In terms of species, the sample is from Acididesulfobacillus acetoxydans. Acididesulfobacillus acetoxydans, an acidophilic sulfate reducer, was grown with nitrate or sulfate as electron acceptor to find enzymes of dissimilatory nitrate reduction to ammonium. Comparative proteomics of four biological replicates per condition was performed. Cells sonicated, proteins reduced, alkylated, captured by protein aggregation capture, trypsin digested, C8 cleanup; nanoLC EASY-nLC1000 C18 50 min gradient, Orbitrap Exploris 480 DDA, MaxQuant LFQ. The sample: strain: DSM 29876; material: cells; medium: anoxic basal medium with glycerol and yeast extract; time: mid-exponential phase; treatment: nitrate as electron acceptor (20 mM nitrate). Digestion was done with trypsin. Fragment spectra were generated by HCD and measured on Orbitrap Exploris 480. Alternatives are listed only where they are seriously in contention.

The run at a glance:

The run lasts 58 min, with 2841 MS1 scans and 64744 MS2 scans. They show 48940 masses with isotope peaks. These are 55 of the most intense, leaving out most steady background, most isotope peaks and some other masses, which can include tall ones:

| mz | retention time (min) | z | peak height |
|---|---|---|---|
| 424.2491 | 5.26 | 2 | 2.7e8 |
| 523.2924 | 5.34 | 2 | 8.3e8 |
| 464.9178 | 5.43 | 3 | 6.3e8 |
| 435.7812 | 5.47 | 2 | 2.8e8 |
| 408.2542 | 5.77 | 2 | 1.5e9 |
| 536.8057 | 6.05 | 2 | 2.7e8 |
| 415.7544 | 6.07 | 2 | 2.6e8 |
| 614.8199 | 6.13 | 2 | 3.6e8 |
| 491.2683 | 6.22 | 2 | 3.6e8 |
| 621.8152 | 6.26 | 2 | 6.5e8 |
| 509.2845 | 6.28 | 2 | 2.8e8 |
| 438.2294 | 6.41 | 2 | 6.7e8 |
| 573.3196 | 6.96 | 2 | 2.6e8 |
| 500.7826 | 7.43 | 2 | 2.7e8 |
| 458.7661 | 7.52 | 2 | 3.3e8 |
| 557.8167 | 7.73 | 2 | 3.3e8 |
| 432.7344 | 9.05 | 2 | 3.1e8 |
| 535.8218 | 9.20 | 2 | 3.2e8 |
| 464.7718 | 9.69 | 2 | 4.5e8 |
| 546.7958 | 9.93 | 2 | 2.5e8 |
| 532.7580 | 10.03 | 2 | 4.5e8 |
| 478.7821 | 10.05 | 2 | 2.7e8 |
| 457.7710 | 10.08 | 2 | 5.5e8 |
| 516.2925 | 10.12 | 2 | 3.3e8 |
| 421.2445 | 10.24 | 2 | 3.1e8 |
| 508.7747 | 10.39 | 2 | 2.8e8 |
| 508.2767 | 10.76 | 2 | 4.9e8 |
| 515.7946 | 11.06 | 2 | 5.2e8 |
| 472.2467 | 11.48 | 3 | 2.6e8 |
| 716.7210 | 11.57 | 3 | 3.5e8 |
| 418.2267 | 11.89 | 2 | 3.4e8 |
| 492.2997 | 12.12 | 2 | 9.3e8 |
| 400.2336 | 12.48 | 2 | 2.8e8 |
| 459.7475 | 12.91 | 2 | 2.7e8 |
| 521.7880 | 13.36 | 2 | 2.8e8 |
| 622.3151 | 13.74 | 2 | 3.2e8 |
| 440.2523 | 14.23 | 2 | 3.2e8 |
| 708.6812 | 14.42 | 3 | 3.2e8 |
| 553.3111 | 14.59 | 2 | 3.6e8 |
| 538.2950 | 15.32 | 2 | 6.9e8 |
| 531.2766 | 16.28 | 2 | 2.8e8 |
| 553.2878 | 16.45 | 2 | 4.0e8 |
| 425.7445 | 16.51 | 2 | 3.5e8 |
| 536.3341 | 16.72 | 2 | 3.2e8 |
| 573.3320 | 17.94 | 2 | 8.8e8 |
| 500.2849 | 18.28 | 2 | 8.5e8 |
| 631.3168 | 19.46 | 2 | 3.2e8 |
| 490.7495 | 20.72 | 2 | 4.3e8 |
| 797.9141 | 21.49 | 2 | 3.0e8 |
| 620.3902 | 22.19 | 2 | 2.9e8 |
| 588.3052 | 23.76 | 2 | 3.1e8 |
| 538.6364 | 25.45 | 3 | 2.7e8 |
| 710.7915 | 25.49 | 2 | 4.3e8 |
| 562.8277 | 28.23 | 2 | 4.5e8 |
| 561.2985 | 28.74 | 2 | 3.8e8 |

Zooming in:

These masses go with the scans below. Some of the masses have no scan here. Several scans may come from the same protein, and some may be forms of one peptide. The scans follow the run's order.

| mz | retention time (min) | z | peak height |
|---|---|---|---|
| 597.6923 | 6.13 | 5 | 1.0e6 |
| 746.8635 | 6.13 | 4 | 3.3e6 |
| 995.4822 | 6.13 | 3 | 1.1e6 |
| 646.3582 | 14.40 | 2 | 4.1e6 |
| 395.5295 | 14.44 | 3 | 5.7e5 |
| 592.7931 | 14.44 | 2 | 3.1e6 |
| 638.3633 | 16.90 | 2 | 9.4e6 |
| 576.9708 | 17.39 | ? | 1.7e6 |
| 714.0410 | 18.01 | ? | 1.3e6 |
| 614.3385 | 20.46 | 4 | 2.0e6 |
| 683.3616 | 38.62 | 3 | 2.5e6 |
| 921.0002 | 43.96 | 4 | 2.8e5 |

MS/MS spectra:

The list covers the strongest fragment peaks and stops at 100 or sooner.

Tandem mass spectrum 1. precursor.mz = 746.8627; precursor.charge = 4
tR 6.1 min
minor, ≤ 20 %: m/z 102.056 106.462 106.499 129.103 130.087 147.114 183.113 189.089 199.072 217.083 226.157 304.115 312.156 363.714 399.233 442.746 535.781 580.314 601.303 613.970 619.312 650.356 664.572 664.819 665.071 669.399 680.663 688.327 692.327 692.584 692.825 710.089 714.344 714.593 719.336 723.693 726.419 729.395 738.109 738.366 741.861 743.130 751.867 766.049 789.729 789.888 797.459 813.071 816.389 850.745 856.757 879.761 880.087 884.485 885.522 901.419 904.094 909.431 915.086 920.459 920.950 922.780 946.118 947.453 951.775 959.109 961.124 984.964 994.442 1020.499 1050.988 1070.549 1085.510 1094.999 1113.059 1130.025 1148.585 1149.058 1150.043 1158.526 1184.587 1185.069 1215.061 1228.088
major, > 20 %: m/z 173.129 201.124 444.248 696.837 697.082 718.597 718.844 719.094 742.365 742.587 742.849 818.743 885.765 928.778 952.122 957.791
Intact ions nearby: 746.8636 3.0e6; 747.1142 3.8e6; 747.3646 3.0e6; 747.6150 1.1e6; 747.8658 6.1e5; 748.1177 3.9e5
Candidate: ISESNSAAGKAEGSGRPAEDGESAGPKPAEK
Conf.: 99%
Runners-up: nothing close
From: PRC-barrel domain protein (DEACI_1394, A0A8S0XBC6)
Assigned peaks: y1 +K = 147.114, y4 +PAE = 444.248, y6 +PK = 669.399, y7 +G = 726.419, y7^2+ = 363.714, y8 +A = 797.459, y8^2+ = 399.233, y9 +S = 884.485, y9^2+ = 442.746, y11 +GE = 1070.549, y11^2+ = 535.781, y15^2+ = 741.861, y19^2+ = 920.459, y19^3+ = 613.970, y20^2+ +E = 984.964, y21^2+ +A = 1020.499, y21^3+ = 680.663, y23^2+ +GK = 1113.059, y23^3+ = 742.365, y24^3+ +A = 766.049, y25^3+ +A = 789.729, y26^3+ +S = 818.743, y27^3+ +N = 856.757, y28^3+ +S = 885.765, y28^4+ = 664.572, y29^3+ +E = 928.778, y29^4+ = 696.837, y30^3+ +S = 957.791, y30^4+ = 718.597, b2 +IS = 201.124, b16^2+ = 751.867, b22^2+ = 1050.988, b24^2+ +SA = 1130.025, b25^2+ +G = 1158.526, b28^3+ +PKP = 880.087, y1-18 = 129.103, y1-17 = 130.087, b2-18 = 183.113, b3-18 = 312.156, b15-18^2+ = 664.819, a2 = 173.129, internal-SE-28 = 189.089, internal-SE-18 = 199.072, internal-SE = 217.083, internal-PK = 226.157, internal-SES = 304.115, immonium E = 102.056, y29^4+ isotope = 697.082, y30^4+ isotope = 718.844, y30^4+ 2nd isotope = 719.094

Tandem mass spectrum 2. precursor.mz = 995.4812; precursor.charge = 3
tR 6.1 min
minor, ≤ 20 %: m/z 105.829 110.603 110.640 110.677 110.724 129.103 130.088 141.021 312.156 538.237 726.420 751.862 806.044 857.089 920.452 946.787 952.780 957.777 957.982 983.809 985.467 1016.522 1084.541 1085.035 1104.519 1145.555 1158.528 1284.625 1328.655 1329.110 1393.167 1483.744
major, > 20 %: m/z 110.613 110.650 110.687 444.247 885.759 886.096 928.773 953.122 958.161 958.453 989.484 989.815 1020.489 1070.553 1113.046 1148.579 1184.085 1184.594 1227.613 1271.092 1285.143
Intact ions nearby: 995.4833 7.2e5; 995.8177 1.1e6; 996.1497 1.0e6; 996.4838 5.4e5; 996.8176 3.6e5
The same neutral mass as scan 1, in a different charge state and at about the same time. Shared peaks include that scan's y4, y7, y11, y19^2+, y21^2+, y23^2+, y28^3+ and y29^3+.
Candidate: ISESNSAAGKAEGSGRPAEDGESAGPKPAEK
Conf.: 90%
Runners-up: nothing close
From: PRC-barrel domain protein (DEACI_1394, A0A8S0XBC6)
Assigned peaks: y4 = 444.247, y7 +GPK = 726.420, y11 = 1070.553, y19^2+ = 920.452, y21^2+ +AE = 1020.489, y22^2+ +K = 1084.541, y23^2+ +G = 1113.046, y24^2+ +A = 1148.579, y25^2+ +A = 1184.085, y26^2+ +S = 1227.613, y27^2+ +N = 1284.625, y28^3+ +S = 885.759, y29^3+ +E = 928.773, b12 = 1145.555, b16^2+ = 751.862, b25^2+ = 1158.528, b27^2+ +PK = 1271.092, y1-18 = 129.103, y1-17 = 130.088, b3-18 = 312.156, p-18^3+ = 989.484, p-17^3+ = 989.815, y28^3+ isotope = 886.096, y22^2+ isotope = 1085.035, y25^2+ isotope = 1184.594

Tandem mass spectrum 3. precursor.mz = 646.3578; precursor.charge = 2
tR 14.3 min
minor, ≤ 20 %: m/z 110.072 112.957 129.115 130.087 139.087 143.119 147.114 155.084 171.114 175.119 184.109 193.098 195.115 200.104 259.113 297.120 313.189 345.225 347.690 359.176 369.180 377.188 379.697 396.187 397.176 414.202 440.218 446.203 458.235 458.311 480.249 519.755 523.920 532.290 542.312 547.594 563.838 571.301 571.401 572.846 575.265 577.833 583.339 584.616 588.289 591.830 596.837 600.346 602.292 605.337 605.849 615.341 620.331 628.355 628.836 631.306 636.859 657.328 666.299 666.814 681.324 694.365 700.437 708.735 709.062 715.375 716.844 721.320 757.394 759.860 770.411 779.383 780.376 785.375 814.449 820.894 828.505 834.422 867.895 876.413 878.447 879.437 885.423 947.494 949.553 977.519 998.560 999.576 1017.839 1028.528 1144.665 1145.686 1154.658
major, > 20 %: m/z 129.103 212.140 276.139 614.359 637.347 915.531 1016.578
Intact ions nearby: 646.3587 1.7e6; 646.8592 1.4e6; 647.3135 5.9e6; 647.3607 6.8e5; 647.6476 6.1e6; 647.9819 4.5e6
Candidate: M[+15.9949]KTSQEIIGLR
Conf.: 99%
Runners-up: nothing close
From: PRC-barrel domain protein (DEACI_1394, A0A8S0XBC6)
Assigned peaks: y1 +R = 175.119, y3 +GL = 345.225, y4 +I = 458.311, y5 +I = 571.401, y6 +E = 700.437, y7 +Q = 828.505, y8 +S = 915.531, y9 +T = 1016.578, y10 +K = 1144.665, y10^2+ = 572.846, b2 +M[+15.9949]K = 276.139, b3 +T = 377.188, b6 +SQE = 721.320, b8 +II = 947.494, y9-18 = 998.560, y10-18^2+ = 563.838, b2-64 = 212.140, b2-17 = 259.113, b3-64 = 313.189, b3-18 = 359.176, b4-18 = 446.203, b6-64 = 657.328, b7-64 = 770.411, p-64^2+ = 614.359, p-18^2+ = 637.347, internal-IG-28 = 143.119, internal-IG = 171.114, immonium R = 129.115

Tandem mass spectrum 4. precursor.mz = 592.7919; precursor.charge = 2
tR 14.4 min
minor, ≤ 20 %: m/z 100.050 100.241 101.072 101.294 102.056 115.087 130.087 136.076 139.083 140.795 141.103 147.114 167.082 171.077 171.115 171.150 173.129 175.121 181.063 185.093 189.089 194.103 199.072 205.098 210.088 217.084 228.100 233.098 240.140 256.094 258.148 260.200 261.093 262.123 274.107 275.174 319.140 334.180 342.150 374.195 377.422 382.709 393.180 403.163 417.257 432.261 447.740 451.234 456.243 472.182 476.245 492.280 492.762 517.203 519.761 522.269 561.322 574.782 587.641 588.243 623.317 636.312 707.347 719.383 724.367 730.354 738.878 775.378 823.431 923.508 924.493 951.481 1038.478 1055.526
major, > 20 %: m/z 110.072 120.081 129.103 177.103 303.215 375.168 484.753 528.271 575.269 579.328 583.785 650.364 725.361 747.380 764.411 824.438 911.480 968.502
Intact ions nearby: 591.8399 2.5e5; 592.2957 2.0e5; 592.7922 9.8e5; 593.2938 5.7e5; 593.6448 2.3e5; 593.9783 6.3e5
Candidate: ESGFNAFERK
Conf.: 99%
Runners-up: nothing close
From: PRC-barrel domain protein (DEACI_1394, A0A8S0XBC6)
Assigned peaks: y1 +K = 147.114, y2 +R = 303.215, y3 +E = 432.261, y4 +F = 579.328, y5 +A = 650.364, y6 +N = 764.411, y6^2+ = 382.709, y7 +F = 911.480, y7^2+ = 456.243, y8 +G = 968.502, y8^2+ = 484.753, y9 +S = 1055.526, y9^2+ = 528.271, b2 +ES = 217.084, b3 +G = 274.107, b9 = 1038.478, y1-18 = 129.103, y1-17 = 130.087, y4-18 = 561.322, y6-17 = 747.380, y6-17^2+ = 374.195, y8-17 = 951.481, y8-17^2+ = 476.245, y9-17^2+ = 519.761, b2-18 = 199.072, b3-18 = 256.094, b4-18 = 403.163, b5-18 = 517.203, b6-18 = 588.243, a1 = 102.056, a2 = 189.089, p-18^2+ = 583.785, internal-GF-28 = 177.103, internal-GF = 205.098, internal-GFN = 319.140, immonium F = 120.081

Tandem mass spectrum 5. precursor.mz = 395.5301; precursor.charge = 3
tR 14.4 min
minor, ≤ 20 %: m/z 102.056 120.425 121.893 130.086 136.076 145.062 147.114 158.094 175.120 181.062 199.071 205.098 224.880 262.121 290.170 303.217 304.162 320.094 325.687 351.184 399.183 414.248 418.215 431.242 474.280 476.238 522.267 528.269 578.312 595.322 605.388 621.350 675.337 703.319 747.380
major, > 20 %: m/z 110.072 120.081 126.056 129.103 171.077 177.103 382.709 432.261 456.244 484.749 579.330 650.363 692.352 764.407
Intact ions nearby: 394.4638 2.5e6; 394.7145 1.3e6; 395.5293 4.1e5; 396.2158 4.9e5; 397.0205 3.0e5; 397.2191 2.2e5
The same neutral mass as scan 4, at another charge and at about the same time. The peaks in common include scan 4's y3, y4, y5, y6, y6^2+, y7^2+, y8^2+ and y9^2+.
Candidate: ESGFNAFERK
Conf.: 99%
Runners-up: nothing close
From: PRC-barrel domain protein (DEACI_1394, A0A8S0XBC6)
Assigned peaks: y1 +K = 147.114, y2 +R = 303.217, y3 +E = 432.261, y4 +F = 579.330, y4^2+ = 290.170, y5 +A = 650.363, y5^2+ = 325.687, y6 +N = 764.407, y6^2+ = 382.709, y7^2+ +F = 456.244, y8^2+ +G = 484.749, y9^2+ +S = 528.269, y1-18 = 129.103, y1-17 = 130.086, y3-18 = 414.248, y6-17 = 747.380, y8-17^2+ = 476.238, b2-18 = 199.071, a1 = 102.056, internal-SG = 145.062, internal-GF-28 = 177.103, internal-GF = 205.098, internal-FN = 262.121, immonium F = 120.081

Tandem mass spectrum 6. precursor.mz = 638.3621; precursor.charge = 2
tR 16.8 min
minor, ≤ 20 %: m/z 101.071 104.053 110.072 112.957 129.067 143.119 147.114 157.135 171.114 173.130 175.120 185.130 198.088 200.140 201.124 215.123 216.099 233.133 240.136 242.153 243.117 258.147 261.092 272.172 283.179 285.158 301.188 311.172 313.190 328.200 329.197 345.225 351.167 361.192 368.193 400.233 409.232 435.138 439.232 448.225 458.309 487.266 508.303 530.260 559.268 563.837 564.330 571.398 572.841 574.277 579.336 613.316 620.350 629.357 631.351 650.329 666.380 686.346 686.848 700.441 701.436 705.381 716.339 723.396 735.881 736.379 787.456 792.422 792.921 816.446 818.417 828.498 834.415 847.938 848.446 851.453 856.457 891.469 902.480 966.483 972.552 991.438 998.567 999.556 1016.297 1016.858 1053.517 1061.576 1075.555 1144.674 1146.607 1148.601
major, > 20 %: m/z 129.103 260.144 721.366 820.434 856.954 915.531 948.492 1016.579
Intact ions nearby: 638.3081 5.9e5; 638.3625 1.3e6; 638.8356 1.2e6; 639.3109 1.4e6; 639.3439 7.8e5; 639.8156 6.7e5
Compared with scan 3, this peptide measures about 15.99 Da lighter. The peaks in common include that scan's y4, y5, y6, y7, y8, y9, y10 and y10^2+. Shifted by that mass: that scan's b2 to 260.144, b3 to 361.192.
Candidate: MKTSQEIIGLR
Conf.: 99%
Runners-up: nothing close
From: PRC-barrel domain protein (DEACI_1394, A0A8S0XBC6)
Assigned peaks: y1 +R = 175.120, y3 +GL = 345.225, y4 +I = 458.309, y5 +I = 571.398, y6 +E = 700.441, y7 +Q = 828.498, y8 +S = 915.531, y9 +T = 1016.579, y10 +K = 1144.674, y10^2+ = 572.841, b2 +MK = 260.144, b3 +T = 361.192, b4 +S = 448.225, b7 +QEI = 818.417, y3-17 = 328.200, y9-18 = 998.567, y9-17 = 999.556, y10-18^2+ = 563.837, y10-17^2+ = 564.330, b2-17 = 243.117, p-18^2+ = 629.357, immonium Q = 101.071, immonium M = 104.053

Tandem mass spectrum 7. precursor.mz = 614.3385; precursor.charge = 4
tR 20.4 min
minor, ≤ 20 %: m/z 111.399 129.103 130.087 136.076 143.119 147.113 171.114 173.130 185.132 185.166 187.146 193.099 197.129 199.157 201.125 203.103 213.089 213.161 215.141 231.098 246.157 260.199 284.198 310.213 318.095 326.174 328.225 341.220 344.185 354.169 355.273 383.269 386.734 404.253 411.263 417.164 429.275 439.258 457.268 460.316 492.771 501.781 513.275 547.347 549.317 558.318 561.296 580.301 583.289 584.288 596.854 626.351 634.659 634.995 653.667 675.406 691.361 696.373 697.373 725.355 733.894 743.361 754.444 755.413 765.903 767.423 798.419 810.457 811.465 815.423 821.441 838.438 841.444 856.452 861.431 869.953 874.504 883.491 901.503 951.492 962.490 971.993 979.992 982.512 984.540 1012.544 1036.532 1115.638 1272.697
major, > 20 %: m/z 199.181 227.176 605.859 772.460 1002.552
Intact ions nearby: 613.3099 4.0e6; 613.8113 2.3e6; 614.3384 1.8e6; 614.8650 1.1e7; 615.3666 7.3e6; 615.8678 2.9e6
Candidate: VIAVLGYGSQGHAQAQNLKDSGLK
Conf.: 99%
Runners-up: nothing close
From: Ketol-acid reductoisomerase (NADP(+)) (ilvC, A0A8S0XBV1)
Assigned peaks: y1 +K = 147.113, y2 +L = 260.199, y4 +SG = 404.253, y8 = 874.504, y9 +Q = 1002.552, y9^2+ = 501.781, y12 +AQA = 1272.697, y14^2+ +GH = 733.894, y16^2+ +SQ = 841.444, y16^3+ = 561.296, y17^2+ +G = 869.953, y17^3+ = 580.301, y18^2+ +Y = 951.492, y18^3+ = 634.659, y19^2+ +G = 979.992, y19^3+ = 653.667, y20^2+ +L = 1036.532, b2 +VI = 213.161, b3 +A = 284.198, b4 +V = 383.269, b14^2+ = 691.361, y1-18 = 129.103, y1-17 = 130.087, y9-18 = 984.540, y9-18^2+ = 492.771, y13-18^2+ = 696.373, y17-17^2+ = 861.431, a2 = 185.166, a4 = 355.273, internal-AVLG = 341.220, immonium Y = 136.076, y18^3+ isotope = 634.995
Another precursor seems to contribute: ILTEPQSSLIK (2+), giving b2 = 227.176, b3 = 328.225, b4 = 457.268, y4 = 460.316, y5 = 547.347, y6 = 675.406, y7 = 772.460, b8 = 856.452, y8 = 901.503, y10 = 1115.638

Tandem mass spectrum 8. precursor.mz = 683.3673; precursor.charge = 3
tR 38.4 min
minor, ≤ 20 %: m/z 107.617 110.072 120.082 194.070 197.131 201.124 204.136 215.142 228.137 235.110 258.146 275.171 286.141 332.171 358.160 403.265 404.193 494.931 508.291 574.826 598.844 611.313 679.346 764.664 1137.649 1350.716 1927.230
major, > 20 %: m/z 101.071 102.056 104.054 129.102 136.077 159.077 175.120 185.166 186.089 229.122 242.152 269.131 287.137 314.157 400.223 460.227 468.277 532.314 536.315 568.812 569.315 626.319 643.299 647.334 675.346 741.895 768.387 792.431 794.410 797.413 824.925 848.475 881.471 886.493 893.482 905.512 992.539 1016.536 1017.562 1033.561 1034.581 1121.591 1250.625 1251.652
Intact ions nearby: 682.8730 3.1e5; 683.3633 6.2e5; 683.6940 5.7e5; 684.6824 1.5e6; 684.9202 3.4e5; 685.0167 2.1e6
Candidate: TGQLIGEVEEVVFDEKAGK
Conf.: 90%
Runners-up: nothing close
From: PRC-barrel domain protein (DEACI_1394, A0A8S0XBC6)
Assigned peaks: y2 +GK = 204.136, y3 +A = 275.171, y4 +K = 403.265, y5 +E = 532.314, y6 +D = 647.334, y7 +F = 794.410, y8 +V = 893.482, y9 +V = 992.539, y10 +E = 1121.591, y11 +E = 1250.625, y12^2+ +V = 675.346, y14^2+ +GE = 768.387, y15^2+ +I = 824.925, y16^2+ +L = 881.471, b2 +TG = 159.077, b3 +Q = 287.137, b4 +L = 400.223, y1-18 = 129.102, y3-17 = 258.146, b3-18 = 269.131, internal-GEV = 286.141, internal-EVE = 358.160, immonium Q = 101.071, immonium E = 102.056, immonium F = 120.082

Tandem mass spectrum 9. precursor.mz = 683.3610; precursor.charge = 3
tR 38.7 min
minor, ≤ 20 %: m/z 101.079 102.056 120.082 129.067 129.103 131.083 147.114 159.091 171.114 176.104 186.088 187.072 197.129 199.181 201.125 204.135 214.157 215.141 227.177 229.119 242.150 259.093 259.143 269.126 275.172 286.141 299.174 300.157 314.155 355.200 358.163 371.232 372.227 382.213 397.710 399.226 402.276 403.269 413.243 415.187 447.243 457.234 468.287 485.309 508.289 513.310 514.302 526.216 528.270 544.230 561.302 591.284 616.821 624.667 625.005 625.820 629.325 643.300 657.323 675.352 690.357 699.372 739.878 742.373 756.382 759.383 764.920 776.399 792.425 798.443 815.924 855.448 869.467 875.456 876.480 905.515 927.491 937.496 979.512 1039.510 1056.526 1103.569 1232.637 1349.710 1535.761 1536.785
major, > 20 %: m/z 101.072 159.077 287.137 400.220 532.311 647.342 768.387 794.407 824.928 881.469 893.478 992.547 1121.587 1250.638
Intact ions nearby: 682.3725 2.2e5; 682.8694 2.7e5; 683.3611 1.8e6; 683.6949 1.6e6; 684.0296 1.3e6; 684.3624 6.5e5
The same precursor as scan 8 and at about the same time. Recurring here: scan 8's y8, y9, y10, y11, y12^2+, y14^2+, y15^2+ and y16^2+.
Candidate: TGQLIGEVEEVVFDEKAGK
Conf.: 99%
Runners-up: nothing close
From: PRC-barrel domain protein (DEACI_1394, A0A8S0XBC6)
Assigned peaks: y1 +K = 147.114, y2 +G = 204.135, y3 +A = 275.172, y4 +K = 403.269, y5 +E = 532.311, y6 +D = 647.342, y7 +F = 794.407, y7^2+ = 397.710, y8 +V = 893.478, y8^2+ = 447.243, y9 +V = 992.547, y10 +E = 1121.587, y10^2+ = 561.302, y11 +E = 1250.638, y11^2+ = 625.820, y12 +V = 1349.710, y12^2+ = 675.352, y13^2+ +E = 739.878, y14 +G = 1535.761, y14^2+ = 768.387, y15^2+ +I = 824.928, y16^2+ +L = 881.469, b2 +TG = 159.077, b3 +Q = 287.137, b4 +L = 400.220, b5 +I = 513.310, b7 +GE = 699.372, b8 +V = 798.443, b9 +E = 927.491, b10 +E = 1056.526, y1-18 = 129.103, y5-18 = 514.302, y6-18 = 629.325, y7-18 = 776.399, y8-18 = 875.456, y10-18 = 1103.569, y11-18 = 1232.637, y11-18^2+ = 616.821, y14-18^2+ = 759.383, y15-18^2+ = 815.924, b3-18 = 269.126, b4-18 = 382.213, b10-17 = 1039.510, a2 = 131.083, a3 = 259.143, a4 = 372.227, a5 = 485.309, internal-AG = 129.067, internal-IG = 171.114, internal-GQ = 186.088, internal-GE = 187.072, internal-LI-28 = 199.181, internal-EV-28 = 201.125, internal-QL-28 = 214.157, internal-LI = 227.177, internal-EV = 229.119, internal-QL = 242.150, internal-EE = 259.093, internal-GEV = 286.141, internal-GQL = 299.174, internal-IGE = 300.157, internal-EVE = 358.163, internal-IGEV = 399.226, internal-LIGE = 413.243, internal-GEVE = 415.187, internal-VEEV = 457.234, immonium Q = 101.072, immonium E = 102.056, immonium F = 120.082

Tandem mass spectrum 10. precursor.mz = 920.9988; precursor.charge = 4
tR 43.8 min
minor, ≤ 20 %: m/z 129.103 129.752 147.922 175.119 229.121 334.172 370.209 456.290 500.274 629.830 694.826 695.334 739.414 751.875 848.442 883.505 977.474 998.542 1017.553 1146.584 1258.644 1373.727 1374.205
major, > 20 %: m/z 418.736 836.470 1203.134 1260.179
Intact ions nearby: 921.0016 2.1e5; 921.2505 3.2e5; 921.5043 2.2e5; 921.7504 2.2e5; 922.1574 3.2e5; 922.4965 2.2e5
Candidate: TPDGQHLEVPADQIITYGKDLLIVEVPPADIPAR
Conf.: 90%
Runners-up: nothing close
From: PRC-barrel domain protein (DEACI_1394, A0A8S0XBC6)
Assigned peaks: y1 +R = 175.119, y4 +IPA = 456.290, y7 +PAD = 739.414, y7^2+ = 370.209, y8 +P = 836.470, y8^2+ = 418.736, b9 = 977.474, b13^2+ = 694.826, b21^2+ = 1146.584, b22^2+ +L = 1203.134, b25^2+ +IVE = 1373.727, y23-17^2+ = 1260.179, internal-EV = 229.121, b13^2+ isotope = 695.334

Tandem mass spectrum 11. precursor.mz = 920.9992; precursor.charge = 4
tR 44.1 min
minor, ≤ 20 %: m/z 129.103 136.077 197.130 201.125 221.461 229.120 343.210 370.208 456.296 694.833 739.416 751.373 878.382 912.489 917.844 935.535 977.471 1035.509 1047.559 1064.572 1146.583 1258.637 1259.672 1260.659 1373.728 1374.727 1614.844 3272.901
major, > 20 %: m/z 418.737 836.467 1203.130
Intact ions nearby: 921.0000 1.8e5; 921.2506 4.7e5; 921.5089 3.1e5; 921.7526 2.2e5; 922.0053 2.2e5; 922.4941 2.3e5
Same precursor as scan 10 and at about the same time. Recurring here: that scan's b21^2+, b22^2+, b25^2+, y4, y7, y7^2+, y8 and y8^2+.
Candidate: TPDGQHLEVPADQIITYGKDLLIVEVPPADIPAR
Conf.: 90%
Runners-up: nothing close
From: PRC-barrel domain protein (DEACI_1394, A0A8S0XBC6)
Assigned peaks: y3 +PAR = 343.210, y4 +I = 456.296, y7 +PAD = 739.416, y7^2+ = 370.208, y8 +P = 836.467, y8^2+ = 418.737, y9 +V = 935.535, y10 +E = 1064.572, b9 = 977.471, b13^2+ = 694.833, b14^2+ +I = 751.373, b15 +I = 1614.844, b21^2+ = 1146.583, b22^2+ +L = 1203.130, b23^2+ +I = 1259.672, b25^2+ +VE = 1373.728, y10-17 = 1047.559, internal-VP = 197.130, internal-EV-28 = 201.125, internal-EV = 229.120, immonium Y = 136.077

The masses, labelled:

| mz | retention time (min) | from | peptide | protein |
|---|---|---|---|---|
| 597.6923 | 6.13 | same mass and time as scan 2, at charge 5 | ISESNSAAGKAEGSGRPAEDGESAGPKPAEK | PRC-barrel domain protein (A0A8S0XBC6) |
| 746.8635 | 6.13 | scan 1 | ISESNSAAGKAEGSGRPAEDGESAGPKPAEK | PRC-barrel domain protein (A0A8S0XBC6) |
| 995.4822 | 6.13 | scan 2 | ISESNSAAGKAEGSGRPAEDGESAGPKPAEK | PRC-barrel domain protein (A0A8S0XBC6) |
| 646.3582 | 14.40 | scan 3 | M[+15.9949]KTSQEIIGLR | PRC-barrel domain protein (A0A8S0XBC6) |
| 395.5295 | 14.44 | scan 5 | ESGFNAFERK | PRC-barrel domain protein (A0A8S0XBC6) |
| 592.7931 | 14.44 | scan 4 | ESGFNAFERK | PRC-barrel domain protein (A0A8S0XBC6) |
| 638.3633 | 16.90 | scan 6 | MKTSQEIIGLR | PRC-barrel domain protein (A0A8S0XBC6) |
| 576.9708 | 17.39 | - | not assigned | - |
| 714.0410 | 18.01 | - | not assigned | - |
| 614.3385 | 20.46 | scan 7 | VIAVLGYGSQGHAQAQNLKDSGLK | ilvC |
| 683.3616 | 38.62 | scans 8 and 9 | TGQLIGEVEEVVFDEKAGK | PRC-barrel domain protein (A0A8S0XBC6) |
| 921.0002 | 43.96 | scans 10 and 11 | TPDGQHLEVPADQIITYGKDLLIVEVPPADIPAR | PRC-barrel domain protein (A0A8S0XBC6) |

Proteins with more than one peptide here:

- Scans 1, 2, 3, 4, 5, 6, 8, 9, 10 and 11: 5 peptides of PRC-barrel domain protein (DEACI_1394, A0A8S0XBC6). These scans cover residues 1-11, 102-120 and 128-202 of its 253 residues.